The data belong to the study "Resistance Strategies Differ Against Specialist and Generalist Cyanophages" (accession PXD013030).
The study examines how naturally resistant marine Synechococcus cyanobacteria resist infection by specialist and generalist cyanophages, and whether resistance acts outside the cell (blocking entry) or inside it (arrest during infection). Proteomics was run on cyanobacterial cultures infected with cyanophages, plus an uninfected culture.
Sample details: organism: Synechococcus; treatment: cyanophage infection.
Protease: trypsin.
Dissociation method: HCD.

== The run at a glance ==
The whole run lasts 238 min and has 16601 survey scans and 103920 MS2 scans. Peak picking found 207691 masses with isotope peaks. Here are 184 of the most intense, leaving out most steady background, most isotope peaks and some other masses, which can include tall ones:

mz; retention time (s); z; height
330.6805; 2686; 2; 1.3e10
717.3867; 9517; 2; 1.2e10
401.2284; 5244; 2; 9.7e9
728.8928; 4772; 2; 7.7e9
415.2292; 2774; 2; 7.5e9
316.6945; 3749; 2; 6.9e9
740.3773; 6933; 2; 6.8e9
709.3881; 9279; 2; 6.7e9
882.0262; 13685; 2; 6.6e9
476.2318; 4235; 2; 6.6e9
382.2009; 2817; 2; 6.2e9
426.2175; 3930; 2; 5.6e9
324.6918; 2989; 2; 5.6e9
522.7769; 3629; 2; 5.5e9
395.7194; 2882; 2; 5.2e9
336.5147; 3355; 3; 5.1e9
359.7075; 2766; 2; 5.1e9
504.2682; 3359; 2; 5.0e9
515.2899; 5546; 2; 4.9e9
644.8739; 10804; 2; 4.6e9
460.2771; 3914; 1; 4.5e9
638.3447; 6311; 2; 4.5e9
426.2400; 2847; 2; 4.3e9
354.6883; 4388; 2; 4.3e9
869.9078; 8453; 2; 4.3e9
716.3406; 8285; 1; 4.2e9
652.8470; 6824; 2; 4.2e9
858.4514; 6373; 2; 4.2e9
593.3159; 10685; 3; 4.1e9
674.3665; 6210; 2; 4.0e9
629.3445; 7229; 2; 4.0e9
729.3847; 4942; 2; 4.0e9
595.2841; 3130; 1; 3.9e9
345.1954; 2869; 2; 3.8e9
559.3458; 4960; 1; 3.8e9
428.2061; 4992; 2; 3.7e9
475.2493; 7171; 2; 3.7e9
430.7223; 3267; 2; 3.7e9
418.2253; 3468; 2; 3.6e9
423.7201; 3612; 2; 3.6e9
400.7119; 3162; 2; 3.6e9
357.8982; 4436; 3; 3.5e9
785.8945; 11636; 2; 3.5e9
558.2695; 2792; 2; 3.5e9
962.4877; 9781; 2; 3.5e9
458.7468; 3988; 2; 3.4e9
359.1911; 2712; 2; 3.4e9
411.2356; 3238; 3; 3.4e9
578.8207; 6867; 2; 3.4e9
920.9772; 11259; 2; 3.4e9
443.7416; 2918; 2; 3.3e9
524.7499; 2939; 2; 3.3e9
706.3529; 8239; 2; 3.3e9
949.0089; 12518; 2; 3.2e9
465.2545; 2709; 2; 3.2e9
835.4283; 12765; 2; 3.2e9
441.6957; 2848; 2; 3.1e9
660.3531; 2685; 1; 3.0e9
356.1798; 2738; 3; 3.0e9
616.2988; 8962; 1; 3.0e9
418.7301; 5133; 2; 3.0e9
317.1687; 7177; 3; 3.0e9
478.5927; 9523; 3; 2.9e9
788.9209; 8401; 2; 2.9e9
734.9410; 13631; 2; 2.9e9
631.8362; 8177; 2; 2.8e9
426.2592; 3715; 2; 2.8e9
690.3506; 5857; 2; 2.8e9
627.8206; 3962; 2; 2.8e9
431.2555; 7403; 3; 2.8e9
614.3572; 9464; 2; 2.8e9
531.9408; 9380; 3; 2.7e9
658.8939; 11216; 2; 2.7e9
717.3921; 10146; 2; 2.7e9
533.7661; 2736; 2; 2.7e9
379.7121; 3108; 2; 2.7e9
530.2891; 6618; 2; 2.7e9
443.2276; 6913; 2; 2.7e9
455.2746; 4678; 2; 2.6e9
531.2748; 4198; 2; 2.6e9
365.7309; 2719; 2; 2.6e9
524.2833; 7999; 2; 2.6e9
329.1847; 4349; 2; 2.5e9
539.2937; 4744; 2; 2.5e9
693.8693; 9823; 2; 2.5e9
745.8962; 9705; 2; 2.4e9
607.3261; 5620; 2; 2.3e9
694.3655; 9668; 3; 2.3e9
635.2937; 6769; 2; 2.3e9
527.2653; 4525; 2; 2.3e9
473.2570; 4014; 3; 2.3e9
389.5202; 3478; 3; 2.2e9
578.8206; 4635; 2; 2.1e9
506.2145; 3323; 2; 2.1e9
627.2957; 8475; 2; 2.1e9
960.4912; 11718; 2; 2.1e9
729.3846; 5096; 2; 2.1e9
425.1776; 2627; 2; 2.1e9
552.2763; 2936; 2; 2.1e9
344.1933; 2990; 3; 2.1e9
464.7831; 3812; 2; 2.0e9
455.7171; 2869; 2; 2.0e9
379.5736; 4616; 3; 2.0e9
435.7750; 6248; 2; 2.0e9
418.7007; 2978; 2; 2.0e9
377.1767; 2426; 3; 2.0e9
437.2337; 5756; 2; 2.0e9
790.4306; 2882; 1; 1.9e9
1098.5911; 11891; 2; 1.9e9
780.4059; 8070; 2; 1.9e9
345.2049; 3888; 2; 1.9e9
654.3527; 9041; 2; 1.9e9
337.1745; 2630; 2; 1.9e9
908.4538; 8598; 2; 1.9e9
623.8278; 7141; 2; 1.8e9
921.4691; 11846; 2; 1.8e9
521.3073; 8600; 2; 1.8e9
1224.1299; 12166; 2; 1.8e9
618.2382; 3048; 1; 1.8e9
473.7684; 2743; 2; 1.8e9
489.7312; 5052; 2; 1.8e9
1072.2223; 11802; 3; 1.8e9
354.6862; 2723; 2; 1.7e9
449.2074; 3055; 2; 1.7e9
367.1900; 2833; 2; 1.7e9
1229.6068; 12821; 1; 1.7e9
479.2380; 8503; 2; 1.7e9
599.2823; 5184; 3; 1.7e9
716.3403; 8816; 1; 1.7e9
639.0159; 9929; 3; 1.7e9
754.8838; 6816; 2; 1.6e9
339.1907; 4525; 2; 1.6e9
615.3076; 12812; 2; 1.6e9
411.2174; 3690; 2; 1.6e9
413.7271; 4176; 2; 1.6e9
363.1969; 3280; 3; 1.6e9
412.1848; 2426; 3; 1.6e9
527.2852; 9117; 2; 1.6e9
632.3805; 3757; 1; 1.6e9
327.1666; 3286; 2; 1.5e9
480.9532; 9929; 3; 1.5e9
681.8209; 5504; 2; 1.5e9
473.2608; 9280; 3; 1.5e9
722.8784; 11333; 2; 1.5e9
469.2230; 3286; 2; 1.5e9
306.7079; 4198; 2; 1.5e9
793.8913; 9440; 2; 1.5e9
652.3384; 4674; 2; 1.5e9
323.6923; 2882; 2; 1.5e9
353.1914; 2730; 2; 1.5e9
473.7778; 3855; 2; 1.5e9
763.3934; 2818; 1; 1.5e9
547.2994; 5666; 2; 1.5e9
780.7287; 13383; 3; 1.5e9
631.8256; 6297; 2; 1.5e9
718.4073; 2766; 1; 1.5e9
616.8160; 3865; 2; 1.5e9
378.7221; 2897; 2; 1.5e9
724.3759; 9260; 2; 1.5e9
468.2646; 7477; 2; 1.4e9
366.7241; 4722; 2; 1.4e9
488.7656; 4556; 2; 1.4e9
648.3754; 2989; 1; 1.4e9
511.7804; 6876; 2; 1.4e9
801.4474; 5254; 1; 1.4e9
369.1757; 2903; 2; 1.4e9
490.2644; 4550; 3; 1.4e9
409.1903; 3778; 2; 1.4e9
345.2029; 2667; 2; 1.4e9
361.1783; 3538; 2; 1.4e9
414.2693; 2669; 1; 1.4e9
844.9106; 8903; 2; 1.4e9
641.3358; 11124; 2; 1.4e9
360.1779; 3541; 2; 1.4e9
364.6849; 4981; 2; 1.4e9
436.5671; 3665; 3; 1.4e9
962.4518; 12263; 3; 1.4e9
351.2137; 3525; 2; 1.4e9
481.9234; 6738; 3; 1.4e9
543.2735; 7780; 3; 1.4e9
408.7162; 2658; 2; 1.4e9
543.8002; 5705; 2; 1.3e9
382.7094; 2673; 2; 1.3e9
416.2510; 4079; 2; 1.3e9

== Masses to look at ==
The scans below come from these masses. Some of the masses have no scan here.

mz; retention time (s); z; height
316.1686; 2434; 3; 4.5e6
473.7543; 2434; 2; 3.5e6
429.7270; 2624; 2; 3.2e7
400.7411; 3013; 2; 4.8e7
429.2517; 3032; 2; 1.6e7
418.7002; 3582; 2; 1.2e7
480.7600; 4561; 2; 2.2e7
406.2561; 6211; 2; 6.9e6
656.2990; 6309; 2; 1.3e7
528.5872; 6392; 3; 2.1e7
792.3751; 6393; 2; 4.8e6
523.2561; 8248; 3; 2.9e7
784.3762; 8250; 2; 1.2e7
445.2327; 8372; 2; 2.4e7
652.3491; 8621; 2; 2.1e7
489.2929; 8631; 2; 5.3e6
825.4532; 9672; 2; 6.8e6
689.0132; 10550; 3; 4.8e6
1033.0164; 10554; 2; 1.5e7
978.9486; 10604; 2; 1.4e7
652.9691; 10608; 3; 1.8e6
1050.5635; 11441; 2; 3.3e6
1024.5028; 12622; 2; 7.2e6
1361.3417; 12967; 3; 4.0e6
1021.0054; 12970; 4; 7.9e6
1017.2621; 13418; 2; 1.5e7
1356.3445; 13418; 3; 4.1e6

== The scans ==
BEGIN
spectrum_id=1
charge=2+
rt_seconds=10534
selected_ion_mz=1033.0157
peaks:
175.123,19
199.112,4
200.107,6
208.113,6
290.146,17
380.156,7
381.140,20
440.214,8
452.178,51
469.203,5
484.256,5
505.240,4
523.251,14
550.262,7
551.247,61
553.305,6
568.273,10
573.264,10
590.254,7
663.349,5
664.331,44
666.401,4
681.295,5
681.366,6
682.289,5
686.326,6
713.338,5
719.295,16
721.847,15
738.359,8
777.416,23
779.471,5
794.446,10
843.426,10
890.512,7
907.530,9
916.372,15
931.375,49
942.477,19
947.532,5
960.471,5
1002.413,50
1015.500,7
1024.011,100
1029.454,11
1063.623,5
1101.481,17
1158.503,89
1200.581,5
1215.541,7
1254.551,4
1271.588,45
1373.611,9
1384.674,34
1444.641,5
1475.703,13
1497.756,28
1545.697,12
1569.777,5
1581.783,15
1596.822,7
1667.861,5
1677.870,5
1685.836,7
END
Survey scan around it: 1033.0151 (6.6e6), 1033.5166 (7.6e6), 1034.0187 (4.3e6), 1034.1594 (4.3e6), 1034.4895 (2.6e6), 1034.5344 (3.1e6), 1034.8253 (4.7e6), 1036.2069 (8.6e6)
Fragment annotation:
290.146 → y2
380.156 → b4-H2O
381.140 → b4-NH3
440.214 → internal PGDAV
452.178 → b5-NH3
469.203 → b5
550.262 → b6-H2O
551.247 → y10^2+
568.273 → b6
590.254 → y5
663.349 → b7-H2O
664.331 → b7-NH3
719.295 → y6
777.416 → b8-NH3
794.446 → b8
907.530 → b9
931.375 → y8
960.471 → y19-NH3^2+
1002.413 → y9
1024.011 → prec-H2O^2+
1063.623 → b11
1101.481 → y10
1158.503 → y11
1254.551 → y12-NH3
1271.588 → y12
1384.674 → y13
1497.756 → y14
1596.822 → y15
1667.861 → y16
Peptide: QPGDAVLLLGVAPDEQGDDR
Posterior probability: 99%

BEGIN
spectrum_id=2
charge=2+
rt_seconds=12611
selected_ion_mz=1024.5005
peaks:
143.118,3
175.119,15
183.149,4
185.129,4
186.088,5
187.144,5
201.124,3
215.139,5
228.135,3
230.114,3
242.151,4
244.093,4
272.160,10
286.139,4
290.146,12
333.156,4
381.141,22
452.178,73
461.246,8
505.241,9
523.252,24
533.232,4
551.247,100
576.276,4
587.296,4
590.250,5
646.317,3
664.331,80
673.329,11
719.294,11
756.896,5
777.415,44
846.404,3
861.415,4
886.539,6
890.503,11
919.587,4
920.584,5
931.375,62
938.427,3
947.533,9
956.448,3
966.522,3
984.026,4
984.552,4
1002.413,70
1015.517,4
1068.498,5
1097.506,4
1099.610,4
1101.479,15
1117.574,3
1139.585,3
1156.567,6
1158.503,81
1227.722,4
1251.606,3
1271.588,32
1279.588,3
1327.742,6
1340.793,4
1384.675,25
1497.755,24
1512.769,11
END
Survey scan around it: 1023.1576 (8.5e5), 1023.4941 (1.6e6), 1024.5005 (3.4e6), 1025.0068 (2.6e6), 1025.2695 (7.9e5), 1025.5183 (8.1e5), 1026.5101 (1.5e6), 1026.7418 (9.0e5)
Against scan 1, the neutral mass is about 17.03 Da lighter. Recurring here: scan 1's y6, y8, y9, y10, y11, y12, y13 and y14. Moved by the same mass: that scan's b5 to 452.178, b6 to 551.247, b8 to 777.415, b9 to 890.503.
Fragment annotation:
175.119 → y1
186.088 → internal QG
228.135 → internal GVA
244.093 → internal GDA
286.139 → internal DAV
290.146 → y2
381.141 → b4
452.178 → b5
523.252 → a6
533.232 → b6-H2O
551.247 → b6
590.250 → y5
646.317 → b7-H2O
664.331 → b7
719.294 → y6
777.415 → b8
890.503 → b9
931.375 → y8
1002.413 → y9
1099.610 → b12-H2O
1101.479 → y10
1158.503 → y11
1271.588 → y12
1384.675 → y13
1497.755 → y14
Peptide: (pyro)-QPGDAVLLLGVAPDEQGDDR
Posterior probability: 99%

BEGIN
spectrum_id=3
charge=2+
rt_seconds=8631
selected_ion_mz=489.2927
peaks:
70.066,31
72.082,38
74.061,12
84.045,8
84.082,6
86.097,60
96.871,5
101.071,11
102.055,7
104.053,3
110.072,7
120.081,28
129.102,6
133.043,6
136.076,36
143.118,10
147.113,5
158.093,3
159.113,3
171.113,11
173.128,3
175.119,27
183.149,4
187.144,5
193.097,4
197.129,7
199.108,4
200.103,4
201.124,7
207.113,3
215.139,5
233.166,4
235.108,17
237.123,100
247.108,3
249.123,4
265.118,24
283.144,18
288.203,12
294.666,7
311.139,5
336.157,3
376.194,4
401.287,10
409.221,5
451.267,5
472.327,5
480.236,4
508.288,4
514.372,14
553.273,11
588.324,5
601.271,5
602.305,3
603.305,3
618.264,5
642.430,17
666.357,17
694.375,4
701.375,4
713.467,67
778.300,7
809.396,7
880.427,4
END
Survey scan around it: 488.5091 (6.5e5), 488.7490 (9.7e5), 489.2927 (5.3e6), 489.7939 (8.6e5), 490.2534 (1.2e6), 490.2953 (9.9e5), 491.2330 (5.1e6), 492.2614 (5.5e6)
Fragment annotation:
74.061 → a1
84.045 → imm. Q-NH3
86.097 → imm. L/I
101.071 → imm. Q
136.076 → imm. Y
158.093 → y1-NH3
175.119 → y1
200.103 → internal AQ
207.113 → internal YA-CO
235.108 → internal YA
237.123 → a2
247.108 → b2-H2O
265.118 → b2
288.203 → y2
336.157 → b3
401.287 → y3
514.372 → y4
642.430 → y5
713.467 → y6
Peptide: TYAQLLLR
Posterior probability: 99%

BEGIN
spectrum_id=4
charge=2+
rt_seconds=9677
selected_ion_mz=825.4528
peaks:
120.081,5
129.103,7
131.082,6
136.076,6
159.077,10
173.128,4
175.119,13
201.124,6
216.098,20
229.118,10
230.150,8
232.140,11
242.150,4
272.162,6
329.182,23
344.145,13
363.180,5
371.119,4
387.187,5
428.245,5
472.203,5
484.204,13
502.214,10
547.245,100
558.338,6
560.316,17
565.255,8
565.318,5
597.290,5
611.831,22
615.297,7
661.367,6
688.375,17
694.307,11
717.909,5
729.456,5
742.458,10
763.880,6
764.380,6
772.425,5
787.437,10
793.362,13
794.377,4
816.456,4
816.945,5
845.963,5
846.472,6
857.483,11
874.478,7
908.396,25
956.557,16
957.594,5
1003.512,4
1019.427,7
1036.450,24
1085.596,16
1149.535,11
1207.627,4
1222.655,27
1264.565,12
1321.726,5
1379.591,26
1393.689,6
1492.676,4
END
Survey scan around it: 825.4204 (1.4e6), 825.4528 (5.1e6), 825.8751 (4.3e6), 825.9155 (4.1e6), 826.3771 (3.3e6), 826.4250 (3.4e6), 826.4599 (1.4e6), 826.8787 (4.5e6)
Fragment annotation:
175.119 → y1
216.098 → b2
232.140 → y2
242.150 → internal ALG
329.182 → b3
344.145 → internal EVD
558.338 → y6
611.831 → y12^2+
661.367 → y13^2+
717.909 → y14^2+
742.458 → y8
816.945 → prec-NH3^2+
857.483 → y9
956.557 → y10
1085.596 → y11
1222.655 → y12
1321.726 → y13
Peptide: SQLVHEVDALGGVIGR
Posterior probability: 99%
Another precursor seems to contribute: SAIDDLQDVEWM(ox)GR (2+, m/z 825.87): b2 159.077, b3 272.162, b4 387.187, b5 502.214, y4 565.255, b6 615.297, y6 793.362, y7 908.396, y8 1036.450, y9 1149.535, y10 1264.565, y11 1379.591, y12 1492.676

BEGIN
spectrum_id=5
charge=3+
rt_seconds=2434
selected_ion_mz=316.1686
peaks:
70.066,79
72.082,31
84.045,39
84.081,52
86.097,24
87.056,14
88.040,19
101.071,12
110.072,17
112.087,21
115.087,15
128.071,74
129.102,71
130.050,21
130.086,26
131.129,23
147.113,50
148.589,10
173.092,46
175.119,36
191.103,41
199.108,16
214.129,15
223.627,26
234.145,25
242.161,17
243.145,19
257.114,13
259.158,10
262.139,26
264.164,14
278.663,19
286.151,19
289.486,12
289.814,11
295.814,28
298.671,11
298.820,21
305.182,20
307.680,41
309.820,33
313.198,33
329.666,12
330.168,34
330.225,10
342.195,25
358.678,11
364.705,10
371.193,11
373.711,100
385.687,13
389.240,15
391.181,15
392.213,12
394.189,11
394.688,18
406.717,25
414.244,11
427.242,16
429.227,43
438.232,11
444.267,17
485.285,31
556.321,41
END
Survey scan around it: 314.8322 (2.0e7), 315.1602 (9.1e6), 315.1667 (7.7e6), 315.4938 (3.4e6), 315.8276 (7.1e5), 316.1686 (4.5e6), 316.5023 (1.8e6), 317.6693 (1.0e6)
Fragment annotation:
84.045 → imm. E-H2O
84.081 → imm. K-NH3
88.040 → imm. D
112.087 → imm. R-NH3
129.102 → y1-H2O
130.086 → y1-NH3
147.113 → y1
173.092 → a2
262.139 → y2
278.663 → b5^2+
364.705 → y6-H2O^2+
373.711 → y6^2+
391.181 → y3
414.244 → internal KRE
429.227 → y7-H2O^2+
438.232 → y7^2+
485.285 → internal Q(deam)AKR
556.321 → b5
Peptide: AQ(deam)AKREDK
Posterior probability: 90%

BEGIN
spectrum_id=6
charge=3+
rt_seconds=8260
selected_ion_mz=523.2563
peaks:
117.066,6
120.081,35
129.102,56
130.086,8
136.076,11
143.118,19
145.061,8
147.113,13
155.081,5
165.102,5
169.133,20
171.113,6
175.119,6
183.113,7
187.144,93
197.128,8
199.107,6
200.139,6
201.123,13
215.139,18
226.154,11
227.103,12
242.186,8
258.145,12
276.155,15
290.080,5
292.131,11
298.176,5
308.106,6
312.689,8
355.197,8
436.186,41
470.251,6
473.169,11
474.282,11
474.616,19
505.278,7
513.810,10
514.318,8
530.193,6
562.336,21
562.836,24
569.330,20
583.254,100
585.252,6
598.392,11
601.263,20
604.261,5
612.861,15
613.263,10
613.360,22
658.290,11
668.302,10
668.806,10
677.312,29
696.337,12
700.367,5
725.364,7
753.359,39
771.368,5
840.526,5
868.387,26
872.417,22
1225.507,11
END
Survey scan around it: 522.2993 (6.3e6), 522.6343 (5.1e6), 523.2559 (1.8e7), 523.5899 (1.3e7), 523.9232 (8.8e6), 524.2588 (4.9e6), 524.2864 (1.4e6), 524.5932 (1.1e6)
Fragment annotation:
120.081 → imm. F
129.102 → y1-H2O
130.086 → y1-NH3
143.118 → internal GL-CO
147.113 → y1
171.113 → internal GL
187.144 → a2
197.128 → b2-H2O
199.107 → internal PE-CO
215.139 → b2
226.154 → internal KP
227.103 → internal PE
242.186 → internal LK
258.145 → y2-H2O
276.155 → y2
290.080 → internal C(cam)E
292.131 → y4^2+
308.106 → internal FC(cam)
355.197 → internal KPE
436.186 → y3
473.169 → internal PEMD
530.193 → internal PEMDG
569.330 → b5
583.254 → y4
604.261 → y10-H2O^2+
613.263 → y10^2+
668.302 → y11-H2O^2+
668.806 → y11-H2O^2+ isotope
677.312 → y11^2+
696.337 → y5
700.367 → b6
753.359 → y6
868.387 → y7
872.417 → b8
Peptide: TLKPEMDGLFC(cam)EK
Posterior probability: 99%

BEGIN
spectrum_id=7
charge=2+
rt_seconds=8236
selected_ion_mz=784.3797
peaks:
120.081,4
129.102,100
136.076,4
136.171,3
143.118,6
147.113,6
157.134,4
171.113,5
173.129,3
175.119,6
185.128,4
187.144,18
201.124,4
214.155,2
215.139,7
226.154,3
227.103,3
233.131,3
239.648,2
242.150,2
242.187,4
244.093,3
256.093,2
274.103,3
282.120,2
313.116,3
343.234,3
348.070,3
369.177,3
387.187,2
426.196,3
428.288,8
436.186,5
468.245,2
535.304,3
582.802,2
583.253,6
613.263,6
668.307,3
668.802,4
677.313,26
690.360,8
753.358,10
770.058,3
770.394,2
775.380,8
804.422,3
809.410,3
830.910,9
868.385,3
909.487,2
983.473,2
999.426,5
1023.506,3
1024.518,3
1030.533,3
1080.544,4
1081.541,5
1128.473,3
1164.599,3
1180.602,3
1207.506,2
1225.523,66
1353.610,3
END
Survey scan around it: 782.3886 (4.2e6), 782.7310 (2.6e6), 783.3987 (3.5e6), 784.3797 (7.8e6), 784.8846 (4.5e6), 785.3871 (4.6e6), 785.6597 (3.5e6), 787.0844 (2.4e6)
Same neutral mass as scan 6, in a different charge state and at about the same time. Shared peaks include scan 6's b2, y1, y3, y4, y6, y7, y10^2+ and y11^2+.
Fragment annotation:
120.081 → imm. F
129.102 → y1-H2O
143.118 → internal GL-CO
147.113 → y1
171.113 → internal GL
187.144 → a2
215.139 → b2
226.154 → internal KP
227.103 → internal PE
242.187 → internal LK
343.234 → b3
436.186 → y3
583.253 → y4
613.263 → y10^2+
668.307 → y11-H2O^2+
668.802 → y11-NH3^2+
677.313 → y11^2+
753.358 → y6
775.380 → prec-H2O^2+
868.385 → y7
999.426 → y8
1128.473 → y9
1207.506 → y10-H2O
1225.523 → y10
1353.610 → y11
Peptide: TLKPEMDGLFC(cam)EK
Posterior probability: 99%

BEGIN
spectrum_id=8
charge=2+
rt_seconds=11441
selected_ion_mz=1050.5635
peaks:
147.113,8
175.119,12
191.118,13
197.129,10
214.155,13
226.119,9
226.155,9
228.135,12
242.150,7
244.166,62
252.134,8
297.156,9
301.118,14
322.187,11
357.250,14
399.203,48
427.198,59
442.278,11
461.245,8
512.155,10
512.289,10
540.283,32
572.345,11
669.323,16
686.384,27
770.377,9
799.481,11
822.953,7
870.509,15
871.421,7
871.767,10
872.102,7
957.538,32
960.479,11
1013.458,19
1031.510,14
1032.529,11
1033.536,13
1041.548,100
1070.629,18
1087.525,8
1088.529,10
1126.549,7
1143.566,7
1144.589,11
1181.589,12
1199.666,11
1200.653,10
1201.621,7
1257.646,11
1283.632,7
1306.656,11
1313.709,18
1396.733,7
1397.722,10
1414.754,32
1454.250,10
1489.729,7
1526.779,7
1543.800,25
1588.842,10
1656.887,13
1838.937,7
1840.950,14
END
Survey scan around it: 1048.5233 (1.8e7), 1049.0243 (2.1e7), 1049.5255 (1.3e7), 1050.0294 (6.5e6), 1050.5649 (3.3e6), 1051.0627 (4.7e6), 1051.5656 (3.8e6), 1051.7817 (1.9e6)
Fragment annotation:
147.113 → y1
214.155 → internal QL-CO
226.119 → b2
226.155 → y2-H2O
228.135 → internal IN
242.150 → internal QL
244.166 → y2
297.156 → b3
357.250 → y3
427.198 → b4-NH3
540.283 → b5-NH3
572.345 → y5
669.323 → b6-NH3
686.384 → y6
770.377 → b7-NH3
870.509 → y8
957.538 → y9
1013.458 → b9-NH3
1041.548 → prec-H2O^2+
1070.629 → y10
1126.549 → b10-NH3
1143.566 → b10
1199.666 → y11
1283.632 → b12-H2O
1313.709 → y12
1414.754 → y13
1526.779 → y14-NH3
1543.800 → y14
1656.887 → y15
1838.937 → b17-H2O
Peptide: QPAFLETNELSAINSQLPK
Posterior probability: 90%

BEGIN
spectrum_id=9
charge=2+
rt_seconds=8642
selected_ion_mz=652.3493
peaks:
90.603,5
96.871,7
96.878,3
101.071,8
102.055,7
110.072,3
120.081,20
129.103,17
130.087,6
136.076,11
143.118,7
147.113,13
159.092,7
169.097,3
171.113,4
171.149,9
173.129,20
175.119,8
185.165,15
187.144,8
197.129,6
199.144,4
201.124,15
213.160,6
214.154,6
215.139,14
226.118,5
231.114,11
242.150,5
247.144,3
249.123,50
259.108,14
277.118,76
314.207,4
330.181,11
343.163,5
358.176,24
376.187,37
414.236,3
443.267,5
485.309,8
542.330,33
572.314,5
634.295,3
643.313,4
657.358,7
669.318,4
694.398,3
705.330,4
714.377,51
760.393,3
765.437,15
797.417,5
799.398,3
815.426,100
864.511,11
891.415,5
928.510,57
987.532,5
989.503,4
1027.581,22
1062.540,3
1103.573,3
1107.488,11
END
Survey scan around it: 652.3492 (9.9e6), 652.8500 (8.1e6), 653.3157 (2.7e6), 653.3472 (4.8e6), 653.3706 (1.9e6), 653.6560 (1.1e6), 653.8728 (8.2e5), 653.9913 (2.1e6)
Fragment annotation:
101.071 → imm. Q
102.055 → a1
120.081 → imm. F
129.103 → y1-H2O
130.087 → y1-NH3
147.113 → y1
185.165 → internal VI-CO
187.144 → internal IT-CO
197.129 → internal IT-H2O
213.160 → internal VI
214.154 → internal QI-CO
215.139 → internal IT
226.118 → internal PQ
242.150 → internal QI
247.144 → internal FV
249.123 → a2
259.108 → b2-H2O
277.118 → b2
314.207 → internal VIT
358.176 → b3-H2O
376.187 → b3
485.309 → y4
542.330 → y5
572.314 → b5-H2O
657.358 → y6
714.377 → y7
797.417 → y8-H2O
815.426 → y8
928.510 → y9
1027.581 → y10
Peptide: EFVITGN(deam)GPQIK
Posterior probability: 99%

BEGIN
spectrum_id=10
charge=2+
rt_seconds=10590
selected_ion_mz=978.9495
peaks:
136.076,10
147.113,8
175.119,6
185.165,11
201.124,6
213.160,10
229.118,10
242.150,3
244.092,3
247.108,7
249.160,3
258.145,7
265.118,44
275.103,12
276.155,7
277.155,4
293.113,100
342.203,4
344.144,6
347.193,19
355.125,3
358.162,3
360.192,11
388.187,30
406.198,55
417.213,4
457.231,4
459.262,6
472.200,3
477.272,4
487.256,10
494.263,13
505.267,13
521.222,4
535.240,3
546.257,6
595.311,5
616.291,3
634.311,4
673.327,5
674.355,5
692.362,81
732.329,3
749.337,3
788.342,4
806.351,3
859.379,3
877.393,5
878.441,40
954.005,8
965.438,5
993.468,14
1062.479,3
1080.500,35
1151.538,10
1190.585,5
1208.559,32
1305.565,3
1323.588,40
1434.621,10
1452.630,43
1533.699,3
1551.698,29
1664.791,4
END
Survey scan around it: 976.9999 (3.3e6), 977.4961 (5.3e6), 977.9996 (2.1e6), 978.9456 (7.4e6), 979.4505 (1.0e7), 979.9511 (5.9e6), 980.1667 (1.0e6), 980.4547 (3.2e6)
Fragment annotation:
136.076 → imm. Y
147.113 → y1
185.165 → internal IV-CO
201.124 → internal VE-CO
213.160 → internal IV
229.118 → internal VE
244.092 → internal DGA
249.160 → internal YI-CO
258.145 → y2-H2O
265.118 → a2
275.103 → b2-H2O
276.155 → y2
277.155 → internal YI
293.113 → b2
342.203 → internal IVE
344.144 → internal VED
347.193 → y3
388.187 → b3-H2O
406.198 → b3
417.213 → internal PTFA
457.231 → internal IVED
477.272 → a4
487.256 → b4-H2O
494.263 → y4
505.267 → b4
546.257 → internal PTFAE
595.311 → y5
634.311 → b5
674.355 → y6-H2O
692.362 → y6
749.337 → b6
788.342 → b7-H2O
806.351 → b7
859.379 → b8-H2O
877.393 → b8
878.441 → y7
993.468 → y8
1080.500 → y9
1151.538 → y10
1208.559 → y11
1305.565 → y12-H2O
1323.588 → y12
1434.621 → y13-H2O
1452.630 → y13
1533.699 → y14-H2O
1551.698 → y14
1664.791 → y15
Peptide: EYIVEDGASDWPTFAEK
Posterior probability: 99%

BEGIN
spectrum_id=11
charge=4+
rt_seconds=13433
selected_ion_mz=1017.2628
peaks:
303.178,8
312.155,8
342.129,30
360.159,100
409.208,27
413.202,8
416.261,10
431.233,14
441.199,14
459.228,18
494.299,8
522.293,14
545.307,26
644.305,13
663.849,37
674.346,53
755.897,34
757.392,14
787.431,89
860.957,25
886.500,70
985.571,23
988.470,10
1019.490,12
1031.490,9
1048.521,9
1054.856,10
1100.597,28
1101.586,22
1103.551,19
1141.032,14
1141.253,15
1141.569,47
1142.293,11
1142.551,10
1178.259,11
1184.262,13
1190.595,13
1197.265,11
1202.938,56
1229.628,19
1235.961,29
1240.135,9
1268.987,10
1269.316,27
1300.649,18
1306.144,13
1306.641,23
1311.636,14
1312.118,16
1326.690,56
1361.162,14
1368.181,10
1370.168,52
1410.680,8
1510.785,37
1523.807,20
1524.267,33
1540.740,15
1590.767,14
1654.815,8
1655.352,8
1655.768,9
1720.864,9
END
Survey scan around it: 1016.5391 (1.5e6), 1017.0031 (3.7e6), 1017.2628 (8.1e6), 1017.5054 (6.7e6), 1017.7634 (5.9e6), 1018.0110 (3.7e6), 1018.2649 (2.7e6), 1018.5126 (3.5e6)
Fragment annotation:
303.178 → y2
342.129 → internal PED
360.159 → b3
416.261 → y3
431.233 → a4
441.199 → internal PEDV
459.228 → b4
545.307 → y4
644.305 → b6
663.849 → y11^2+
674.346 → y5
757.392 → b7
787.431 → y6
886.500 → y7
985.571 → y8
1019.490 → b9
1100.597 → y9
1103.551 → y28^3+
1141.253 → y29^3+
1141.569 → y19-NH3^2+
1190.595 → y20-H2O^2+
1202.938 → y31^3+
1229.628 → y10
1235.961 → y32^3+
1268.987 → y33^3+
1269.316 → y33^3+ isotope
1306.144 → b23^2+
1306.641 → b23^2+ isotope
1326.690 → y11
1361.162 → b24-H2O^2+
1368.181 → y23^2+
1370.168 → b24^2+
1540.740 → b27^2+
1654.815 → y28^2+
Peptide: MEVVGQLFDPTLHEAVLREESTEQPEDVVIEELQR with an M+1 precursor
Posterior probability: 99%

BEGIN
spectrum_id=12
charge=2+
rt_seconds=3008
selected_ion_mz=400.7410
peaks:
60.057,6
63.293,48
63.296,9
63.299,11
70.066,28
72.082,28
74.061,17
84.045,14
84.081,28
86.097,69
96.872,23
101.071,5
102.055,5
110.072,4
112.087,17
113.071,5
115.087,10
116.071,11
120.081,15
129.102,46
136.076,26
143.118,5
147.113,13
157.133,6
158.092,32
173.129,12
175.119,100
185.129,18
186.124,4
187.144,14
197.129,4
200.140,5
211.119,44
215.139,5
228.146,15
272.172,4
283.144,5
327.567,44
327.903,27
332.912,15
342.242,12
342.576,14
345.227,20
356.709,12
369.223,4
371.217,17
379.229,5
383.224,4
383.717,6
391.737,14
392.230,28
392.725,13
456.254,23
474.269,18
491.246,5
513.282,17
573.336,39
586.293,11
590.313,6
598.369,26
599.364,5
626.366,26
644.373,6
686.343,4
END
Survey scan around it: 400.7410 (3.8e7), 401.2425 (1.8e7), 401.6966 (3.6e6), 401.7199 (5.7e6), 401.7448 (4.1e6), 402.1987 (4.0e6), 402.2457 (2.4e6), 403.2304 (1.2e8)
Fragment annotation:
72.082 → imm. V
84.045 → imm. E-H2O
86.097 → imm. L/I
102.055 → imm. E
112.087 → imm. R-NH3
158.092 → y1-NH3
175.119 → y1
211.119 → b2-NH3
228.146 → b2
345.227 → y3
356.709 → y6-NH3^2+
391.737 → prec-H2O^2+
392.230 → prec-NH3^2+
456.254 → b4
474.269 → y4
513.282 → b5
573.336 → y5
598.369 → a6
626.366 → b6
Peptide: ARVEGLR
Posterior probability: 95%

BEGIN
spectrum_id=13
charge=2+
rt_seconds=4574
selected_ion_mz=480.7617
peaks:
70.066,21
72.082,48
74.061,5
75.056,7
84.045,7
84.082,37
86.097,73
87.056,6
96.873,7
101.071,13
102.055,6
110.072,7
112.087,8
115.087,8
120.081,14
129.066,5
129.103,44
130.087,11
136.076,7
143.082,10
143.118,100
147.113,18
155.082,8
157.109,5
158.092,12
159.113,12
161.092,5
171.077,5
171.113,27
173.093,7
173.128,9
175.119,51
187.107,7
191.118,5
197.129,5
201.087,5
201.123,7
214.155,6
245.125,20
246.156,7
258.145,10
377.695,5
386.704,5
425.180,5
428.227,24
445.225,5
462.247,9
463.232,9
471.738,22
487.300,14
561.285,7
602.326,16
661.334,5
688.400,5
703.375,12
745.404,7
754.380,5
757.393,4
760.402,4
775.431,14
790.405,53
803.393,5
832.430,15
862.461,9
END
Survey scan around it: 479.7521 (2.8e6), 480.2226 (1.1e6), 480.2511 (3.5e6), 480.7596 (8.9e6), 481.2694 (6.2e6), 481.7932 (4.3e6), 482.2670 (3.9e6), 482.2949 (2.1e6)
Fragment annotation:
74.061 → imm. T
84.045 → imm. Q-NH3
86.097 → imm. L/I
101.071 → imm. Q
112.087 → imm. R-NH3
143.118 → a2
157.109 → y1-H2O
158.092 → y1-NH3
171.113 → b2
173.128 → internal IS-CO
175.119 → y1
201.123 → internal IS
246.156 → y2
258.145 → b3
386.704 → y7-H2O^2+
487.300 → y4
602.326 → y5
703.375 → y6
790.405 → y7
Peptide: GISTDQLAR
Posterior probability: 99%

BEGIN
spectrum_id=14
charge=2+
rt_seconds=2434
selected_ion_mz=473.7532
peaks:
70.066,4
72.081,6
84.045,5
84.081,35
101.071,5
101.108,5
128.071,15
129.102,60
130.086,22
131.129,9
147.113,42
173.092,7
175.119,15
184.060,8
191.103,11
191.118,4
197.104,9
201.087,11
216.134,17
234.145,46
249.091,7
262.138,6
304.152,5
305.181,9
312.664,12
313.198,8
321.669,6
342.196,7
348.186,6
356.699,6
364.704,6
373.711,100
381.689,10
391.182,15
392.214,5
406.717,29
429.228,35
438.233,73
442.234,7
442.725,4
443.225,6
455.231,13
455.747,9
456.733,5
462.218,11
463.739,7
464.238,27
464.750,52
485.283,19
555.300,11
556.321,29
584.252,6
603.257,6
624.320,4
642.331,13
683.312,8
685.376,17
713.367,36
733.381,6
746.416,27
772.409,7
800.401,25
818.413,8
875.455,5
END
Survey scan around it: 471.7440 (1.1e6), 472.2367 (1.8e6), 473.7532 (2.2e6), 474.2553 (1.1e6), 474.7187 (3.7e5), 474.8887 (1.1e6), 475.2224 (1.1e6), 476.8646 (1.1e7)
Fragment annotation:
72.081 → imm. V
84.045 → imm. Q-NH3
84.081 → imm. K-NH3
101.071 → imm. Q
101.108 → imm. K
129.102 → y1-H2O
130.086 → y1-NH3
147.113 → y1
197.104 → b2-NH3
216.134 → y2-H2O
234.145 → y2
305.181 → y3
312.664 → b6-H2O^2+
313.198 → b3
321.669 → b6^2+
348.186 → b7-H2O^2+
392.214 → y4
464.750 → prec-H2O^2+
555.300 → b5
624.320 → b6-H2O
642.331 → b6
685.376 → a7
713.367 → b7
733.381 → y7
772.409 → a8
800.401 → b8
Peptide: GRVNQSASK
Posterior probability: 80%
Next best: other (20%)

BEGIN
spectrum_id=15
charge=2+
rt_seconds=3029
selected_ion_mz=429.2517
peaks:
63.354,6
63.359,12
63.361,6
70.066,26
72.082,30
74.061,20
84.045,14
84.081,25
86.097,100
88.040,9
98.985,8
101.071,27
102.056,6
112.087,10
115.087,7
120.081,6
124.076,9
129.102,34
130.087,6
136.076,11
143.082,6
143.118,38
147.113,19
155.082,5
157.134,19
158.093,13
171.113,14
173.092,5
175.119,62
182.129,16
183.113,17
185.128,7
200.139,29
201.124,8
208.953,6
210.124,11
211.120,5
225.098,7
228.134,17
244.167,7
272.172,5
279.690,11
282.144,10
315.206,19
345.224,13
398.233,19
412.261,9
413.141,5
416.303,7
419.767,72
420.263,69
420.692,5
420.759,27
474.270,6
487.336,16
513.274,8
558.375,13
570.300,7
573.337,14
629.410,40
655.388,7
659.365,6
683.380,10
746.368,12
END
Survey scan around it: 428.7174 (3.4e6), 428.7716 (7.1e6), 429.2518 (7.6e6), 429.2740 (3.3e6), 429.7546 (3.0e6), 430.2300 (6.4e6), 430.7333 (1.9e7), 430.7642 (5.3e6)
Fragment annotation:
72.082 → imm. V
84.045 → imm. E-H2O
86.097 → imm. L/I
101.071 → a1
102.056 → imm. E
112.087 → imm. R-NH3
158.093 → y1-NH3
175.119 → y1
345.224 → y3
474.270 → y4
513.274 → b4
570.300 → b5
573.337 → y5
655.388 → a6
683.380 → b6
Peptide: (cam)-ARVEGLR
Posterior probability: 50%
Next best: other (50%)

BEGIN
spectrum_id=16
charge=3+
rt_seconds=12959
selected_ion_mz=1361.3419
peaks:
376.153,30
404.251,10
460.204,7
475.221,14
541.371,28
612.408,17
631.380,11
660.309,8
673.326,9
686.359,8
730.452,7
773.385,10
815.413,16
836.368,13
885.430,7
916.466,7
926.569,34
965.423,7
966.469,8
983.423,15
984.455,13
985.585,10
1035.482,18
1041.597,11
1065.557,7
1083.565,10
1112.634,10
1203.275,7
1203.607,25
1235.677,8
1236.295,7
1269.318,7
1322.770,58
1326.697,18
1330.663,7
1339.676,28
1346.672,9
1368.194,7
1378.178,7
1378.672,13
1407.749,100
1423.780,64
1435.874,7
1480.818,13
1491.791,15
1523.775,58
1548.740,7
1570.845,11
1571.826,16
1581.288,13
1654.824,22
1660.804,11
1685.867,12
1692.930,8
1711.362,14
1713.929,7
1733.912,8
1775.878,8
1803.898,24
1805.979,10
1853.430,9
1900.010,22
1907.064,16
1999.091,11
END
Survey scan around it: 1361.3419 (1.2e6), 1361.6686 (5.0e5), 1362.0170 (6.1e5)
Fragment annotation:
376.153 → b3
475.221 → b4
660.309 → b6
773.385 → b7
985.585 → y8
1035.482 → b9
1083.565 → y9-NH3
1326.697 → y11
1339.676 → prec-CH4SO^3+
1346.672 → b12
1368.194 → y23^2+
1378.178 → b24^2+
1378.672 → b24^2+ isotope
1523.775 → y26^2+
1548.740 → b27^2+
1581.288 → y27^2+
1654.824 → y28^2+
1711.362 → y29^2+
1803.898 → y31^2+
1853.430 → y32^2+
Peptide: M(ox)EVVGQLFDPTLHEAVLREESTEQPEDVVIEELQR with an M+1 precursor
Posterior probability: 90%

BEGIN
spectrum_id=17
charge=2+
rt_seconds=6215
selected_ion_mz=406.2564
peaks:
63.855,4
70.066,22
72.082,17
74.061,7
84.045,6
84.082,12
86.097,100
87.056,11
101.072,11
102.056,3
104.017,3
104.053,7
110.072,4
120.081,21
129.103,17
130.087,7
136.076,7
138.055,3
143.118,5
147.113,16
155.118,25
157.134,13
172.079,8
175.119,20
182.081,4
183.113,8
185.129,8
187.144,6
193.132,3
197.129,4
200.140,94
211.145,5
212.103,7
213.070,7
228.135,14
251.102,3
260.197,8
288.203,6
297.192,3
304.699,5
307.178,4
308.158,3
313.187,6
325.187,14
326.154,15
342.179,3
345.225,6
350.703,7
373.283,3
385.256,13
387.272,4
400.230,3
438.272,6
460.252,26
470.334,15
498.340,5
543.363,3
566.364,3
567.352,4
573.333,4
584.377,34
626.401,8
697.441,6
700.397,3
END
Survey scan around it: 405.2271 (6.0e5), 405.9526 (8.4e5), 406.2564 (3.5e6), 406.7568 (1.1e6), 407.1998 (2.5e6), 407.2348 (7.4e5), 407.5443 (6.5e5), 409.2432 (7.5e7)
Fragment annotation:
70.066 → imm. P
84.082 → imm. K-NH3
86.097 → imm. L/I
87.056 → a1
129.103 → y1-H2O
130.087 → y1-NH3
147.113 → y1
200.140 → a2
211.145 → internal PL
212.103 → internal NP
228.135 → b2
260.197 → y2
325.187 → internal INP
342.179 → b3
373.283 → y3
438.272 → internal INPL
470.334 → y4
567.352 → y5-NH3
584.377 → y5
Peptide: (cam)-GINPLIK
Posterior probability: 65%
Next best: other (35%)

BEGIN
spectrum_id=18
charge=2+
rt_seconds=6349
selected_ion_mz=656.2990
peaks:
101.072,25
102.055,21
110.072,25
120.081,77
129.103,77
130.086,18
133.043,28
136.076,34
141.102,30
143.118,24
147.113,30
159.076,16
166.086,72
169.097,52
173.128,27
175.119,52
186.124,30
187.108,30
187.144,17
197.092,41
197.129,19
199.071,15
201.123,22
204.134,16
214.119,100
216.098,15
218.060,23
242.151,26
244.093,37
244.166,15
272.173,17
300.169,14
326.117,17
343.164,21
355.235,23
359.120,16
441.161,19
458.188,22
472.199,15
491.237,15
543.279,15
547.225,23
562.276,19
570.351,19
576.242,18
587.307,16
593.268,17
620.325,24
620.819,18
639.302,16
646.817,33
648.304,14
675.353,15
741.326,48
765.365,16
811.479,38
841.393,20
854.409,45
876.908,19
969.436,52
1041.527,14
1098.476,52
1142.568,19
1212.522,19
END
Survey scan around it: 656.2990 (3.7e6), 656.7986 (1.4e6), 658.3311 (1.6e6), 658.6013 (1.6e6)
Fragment annotation:
110.072 → imm. H
133.043 → imm. C(cam)
175.119 → y1
547.225 → y4
765.365 → b7
Peptide: HGWVIGDPDC(cam)R
Posterior probability: 60%
Next best: other (40%)

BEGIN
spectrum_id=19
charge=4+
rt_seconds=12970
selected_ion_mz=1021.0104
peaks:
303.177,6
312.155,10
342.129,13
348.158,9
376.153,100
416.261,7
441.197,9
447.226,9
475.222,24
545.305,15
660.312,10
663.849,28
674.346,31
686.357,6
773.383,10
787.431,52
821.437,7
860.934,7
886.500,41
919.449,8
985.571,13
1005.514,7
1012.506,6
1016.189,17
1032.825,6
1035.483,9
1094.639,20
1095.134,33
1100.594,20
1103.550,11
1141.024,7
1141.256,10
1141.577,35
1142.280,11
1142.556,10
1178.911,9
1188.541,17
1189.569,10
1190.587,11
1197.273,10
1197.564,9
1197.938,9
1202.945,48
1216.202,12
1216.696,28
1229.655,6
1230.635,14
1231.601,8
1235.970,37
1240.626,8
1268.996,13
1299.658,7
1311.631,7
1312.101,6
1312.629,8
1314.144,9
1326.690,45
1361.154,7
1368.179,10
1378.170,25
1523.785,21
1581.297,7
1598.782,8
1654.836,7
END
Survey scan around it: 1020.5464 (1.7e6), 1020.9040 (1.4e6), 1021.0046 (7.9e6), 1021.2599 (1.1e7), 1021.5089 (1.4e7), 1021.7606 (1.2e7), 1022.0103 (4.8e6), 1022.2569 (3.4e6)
Fragment annotation:
303.177 → y2
312.155 → b3-CH4SO
342.129 → internal PED
348.158 → a3
376.153 → b3
416.261 → y3
441.197 → internal PEDV
447.226 → a4
475.222 → b4
545.305 → y4
660.312 → b6
663.849 → y11^2+
674.346 → y5
773.383 → b7
787.431 → y6
886.500 → y7
985.571 → y8
1016.189 → y26^3+
1032.825 → b27^3+
1035.483 → b9
1100.594 → y9
1103.550 → y28^3+
1141.256 → y29^3+
1141.577 → y19-NH3^2+
1190.587 → b21-NH3^2+
1202.945 → y31^3+
1229.655 → y10
1235.970 → y32^3+
1240.626 → b22-H2O^2+
1268.996 → y33^3+
1299.658 → y22^2+
1314.144 → b23^2+
1326.690 → y11
1368.179 → y23^2+
1378.170 → b24^2+
1523.785 → y26^2+
1581.297 → y27^2+
1654.836 → y28^2+
Peptide: M(ox)EVVGQLFDPTLHEAVLREESTEQPEDVVIEELQR
Posterior probability: 99%

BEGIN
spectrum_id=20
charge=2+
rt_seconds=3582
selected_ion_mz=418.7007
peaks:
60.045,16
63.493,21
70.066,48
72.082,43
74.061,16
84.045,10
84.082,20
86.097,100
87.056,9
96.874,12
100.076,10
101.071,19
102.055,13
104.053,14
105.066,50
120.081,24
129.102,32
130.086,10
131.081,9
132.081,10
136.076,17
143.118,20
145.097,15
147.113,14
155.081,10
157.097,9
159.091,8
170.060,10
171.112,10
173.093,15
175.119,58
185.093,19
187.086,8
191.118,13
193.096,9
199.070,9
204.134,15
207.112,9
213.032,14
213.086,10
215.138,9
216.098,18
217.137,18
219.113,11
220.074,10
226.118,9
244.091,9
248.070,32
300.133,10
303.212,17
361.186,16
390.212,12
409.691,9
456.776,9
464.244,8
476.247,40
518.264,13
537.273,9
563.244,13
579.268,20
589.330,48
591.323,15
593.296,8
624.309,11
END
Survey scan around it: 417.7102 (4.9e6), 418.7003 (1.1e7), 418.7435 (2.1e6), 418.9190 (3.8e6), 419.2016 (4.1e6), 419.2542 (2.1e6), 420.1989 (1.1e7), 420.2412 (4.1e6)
Fragment annotation: no ion series assigned
Peptide: unidentified

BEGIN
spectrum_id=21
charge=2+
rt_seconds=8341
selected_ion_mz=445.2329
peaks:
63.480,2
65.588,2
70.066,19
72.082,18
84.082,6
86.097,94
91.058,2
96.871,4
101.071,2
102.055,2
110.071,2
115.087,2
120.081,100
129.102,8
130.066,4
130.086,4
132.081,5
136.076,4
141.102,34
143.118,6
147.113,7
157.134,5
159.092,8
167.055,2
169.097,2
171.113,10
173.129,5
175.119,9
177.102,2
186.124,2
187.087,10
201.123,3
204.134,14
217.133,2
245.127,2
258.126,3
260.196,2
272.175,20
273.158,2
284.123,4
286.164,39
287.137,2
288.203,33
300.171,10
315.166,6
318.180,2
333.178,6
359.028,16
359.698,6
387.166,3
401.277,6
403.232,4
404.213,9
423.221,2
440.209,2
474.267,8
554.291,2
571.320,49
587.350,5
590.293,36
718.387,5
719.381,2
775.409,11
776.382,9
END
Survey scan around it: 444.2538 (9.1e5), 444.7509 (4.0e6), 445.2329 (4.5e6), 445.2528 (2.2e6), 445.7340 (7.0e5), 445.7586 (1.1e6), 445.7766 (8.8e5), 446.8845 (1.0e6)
Fragment annotation:
84.082 → imm. K-NH3
86.097 → imm. L/I
102.055 → imm. E
129.102 → y1-H2O
130.086 → y1-NH3
147.113 → y1
159.092 → imm. W
186.124 → y2-H2O
204.134 → y2
272.175 → a2
287.137 → y5-NH3^2+
300.171 → b2
315.166 → y3-H2O
333.178 → y3
387.166 → internal WAE
404.213 → y4
590.293 → y5
Peptide: LWWAEGK
Posterior probability: 99%
Another precursor seems to contribute: LGFPADLR (2+, m/z 444.75): b2 171.113, y1 175.119, y2 288.203, b3 318.180, y3 403.232, y4 474.267, y5 571.320, y6 718.387, y7 775.409

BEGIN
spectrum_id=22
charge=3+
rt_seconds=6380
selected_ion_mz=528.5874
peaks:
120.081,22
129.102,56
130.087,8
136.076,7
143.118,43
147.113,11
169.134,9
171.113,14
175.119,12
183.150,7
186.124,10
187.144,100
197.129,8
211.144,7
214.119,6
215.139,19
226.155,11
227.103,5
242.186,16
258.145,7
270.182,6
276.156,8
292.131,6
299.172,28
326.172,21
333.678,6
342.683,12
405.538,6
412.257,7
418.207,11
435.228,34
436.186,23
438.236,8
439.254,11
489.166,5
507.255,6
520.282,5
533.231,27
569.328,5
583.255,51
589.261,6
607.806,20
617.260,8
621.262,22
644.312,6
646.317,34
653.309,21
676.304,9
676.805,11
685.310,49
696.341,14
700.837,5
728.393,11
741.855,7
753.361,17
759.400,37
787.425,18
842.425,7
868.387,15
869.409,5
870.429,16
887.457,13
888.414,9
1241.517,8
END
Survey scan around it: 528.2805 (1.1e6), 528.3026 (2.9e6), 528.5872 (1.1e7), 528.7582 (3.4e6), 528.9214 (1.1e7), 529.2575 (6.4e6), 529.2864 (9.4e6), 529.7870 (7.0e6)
Against scan 6, this peptide measures about 15.99 Da heavier. The peaks in common include that scan's y1, y2, y3, y4, y4^2+, y5, y6 and y7. Moved by the same mass, divided by the ion's charge: that scan's b8 to 888.414, y10^2+ to 621.262, y11^2+ to 685.310.
Fragment annotation:
120.081 → imm. F
129.102 → y1-H2O
130.087 → y1-NH3
147.113 → y1
187.144 → a2
197.129 → b2-H2O
215.139 → b2
226.155 → internal KP
227.103 → internal PE
242.186 → internal LK
258.145 → y2-H2O
276.156 → y2
292.131 → y4^2+
436.186 → y3
489.166 → internal PEM(ox)D
507.255 → prec-CH4SO^3+
569.328 → b5
583.255 → y4
589.261 → y10-CH4SO^2+
621.262 → y10^2+
653.309 → y11-CH4SO^2+
676.304 → y11-H2O^2+
676.805 → y11-H2O^2+ isotope
685.310 → y11^2+
696.341 → y5
741.855 → y12^2+
753.361 → y6
868.387 → y7
888.414 → b8
1241.517 → y10
Peptide: TLKPEM(ox)DGLFC(cam)EK
Posterior probability: 99%
Another precursor seems to contribute: GIQLIDQDR (2+, m/z 529.29): b2 171.113, y1 175.119, b3 299.172, b4 412.257, y3 418.207, y4 533.231, y5 646.317, y6 759.400, y7 887.457

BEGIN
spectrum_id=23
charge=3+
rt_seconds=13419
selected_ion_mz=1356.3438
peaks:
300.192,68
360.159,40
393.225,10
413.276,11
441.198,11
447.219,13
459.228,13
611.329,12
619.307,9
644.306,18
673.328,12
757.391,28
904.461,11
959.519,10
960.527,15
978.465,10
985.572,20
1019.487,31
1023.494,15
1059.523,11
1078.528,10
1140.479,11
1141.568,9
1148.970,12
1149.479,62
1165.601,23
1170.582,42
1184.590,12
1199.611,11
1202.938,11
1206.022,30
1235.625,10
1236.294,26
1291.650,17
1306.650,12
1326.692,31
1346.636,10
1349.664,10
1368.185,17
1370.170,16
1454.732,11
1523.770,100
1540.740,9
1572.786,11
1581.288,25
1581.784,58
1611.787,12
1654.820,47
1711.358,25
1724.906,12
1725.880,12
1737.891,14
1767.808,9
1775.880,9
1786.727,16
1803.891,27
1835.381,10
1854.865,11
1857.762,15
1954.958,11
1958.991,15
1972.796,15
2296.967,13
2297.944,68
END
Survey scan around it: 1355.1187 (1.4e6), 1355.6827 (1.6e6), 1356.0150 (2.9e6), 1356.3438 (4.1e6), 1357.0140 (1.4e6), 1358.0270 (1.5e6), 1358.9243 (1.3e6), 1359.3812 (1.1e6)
Fragment annotation:
360.159 → b3
441.198 → internal PEDV
459.228 → b4
644.306 → b6
757.391 → b7
904.461 → b8
985.572 → y8
1019.487 → b9
1141.568 → y19-NH3^2+
1199.611 → y20^2+
1326.692 → y11
1349.664 → prec-H2O^3+
1368.185 → y23^2+
1370.170 → b24^2+
1523.770 → y26^2+
1540.740 → b27^2+
1572.786 → y27-NH3^2+
1581.288 → y27^2+
1581.784 → y27^2+ isotope
1654.820 → y28^2+
1711.358 → y29^2+
1803.891 → y31^2+
1958.991 → y34-NH3^2+
Peptide: MEVVGQLFDPTLHEAVLREESTEQPEDVVIEELQR with an M+2 precursor
Posterior probability: 90%

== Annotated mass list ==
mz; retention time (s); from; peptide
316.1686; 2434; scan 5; AQ(deam)AKREDK
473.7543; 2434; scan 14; GRVNQSASK (uncertain)
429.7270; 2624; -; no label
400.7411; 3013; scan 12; ARVEGLR
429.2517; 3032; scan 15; (cam)-ARVEGLR (only a guess)
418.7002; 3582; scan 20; no label
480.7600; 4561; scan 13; GISTDQLAR
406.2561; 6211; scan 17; (cam)-GINPLIK (uncertain)
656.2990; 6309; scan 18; HGWVIGDPDC(cam)R (uncertain)
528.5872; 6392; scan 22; TLKPEM(ox)DGLFC(cam)EK
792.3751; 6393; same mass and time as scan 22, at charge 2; TLKPEM(ox)DGLFC(cam)EK
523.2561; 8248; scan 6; TLKPEMDGLFC(cam)EK
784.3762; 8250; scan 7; TLKPEMDGLFC(cam)EK
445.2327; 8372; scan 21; LWWAEGK
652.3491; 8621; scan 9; EFVITGN(deam)GPQIK
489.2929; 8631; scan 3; TYAQLLLR
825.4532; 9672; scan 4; SQLVHEVDALGGVIGR
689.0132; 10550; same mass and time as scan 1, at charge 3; QPGDAVLLLGVAPDEQGDDR
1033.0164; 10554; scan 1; QPGDAVLLLGVAPDEQGDDR
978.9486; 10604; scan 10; EYIVEDGASDWPTFAEK
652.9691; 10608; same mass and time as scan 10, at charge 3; EYIVEDGASDWPTFAEK
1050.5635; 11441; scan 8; QPAFLETNELSAINSQLPK
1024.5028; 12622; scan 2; (pyro)-QPGDAVLLLGVAPDEQGDDR
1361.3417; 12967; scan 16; M(ox)EVVGQLFDPTLHEAVLREESTEQPEDVVIEELQR with an M+1 precursor
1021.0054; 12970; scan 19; M(ox)EVVGQLFDPTLHEAVLREESTEQPEDVVIEELQR
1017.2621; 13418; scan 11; MEVVGQLFDPTLHEAVLREESTEQPEDVVIEELQR with an M+1 precursor
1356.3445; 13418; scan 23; MEVVGQLFDPTLHEAVLREESTEQPEDVVIEELQR with an M+2 precursor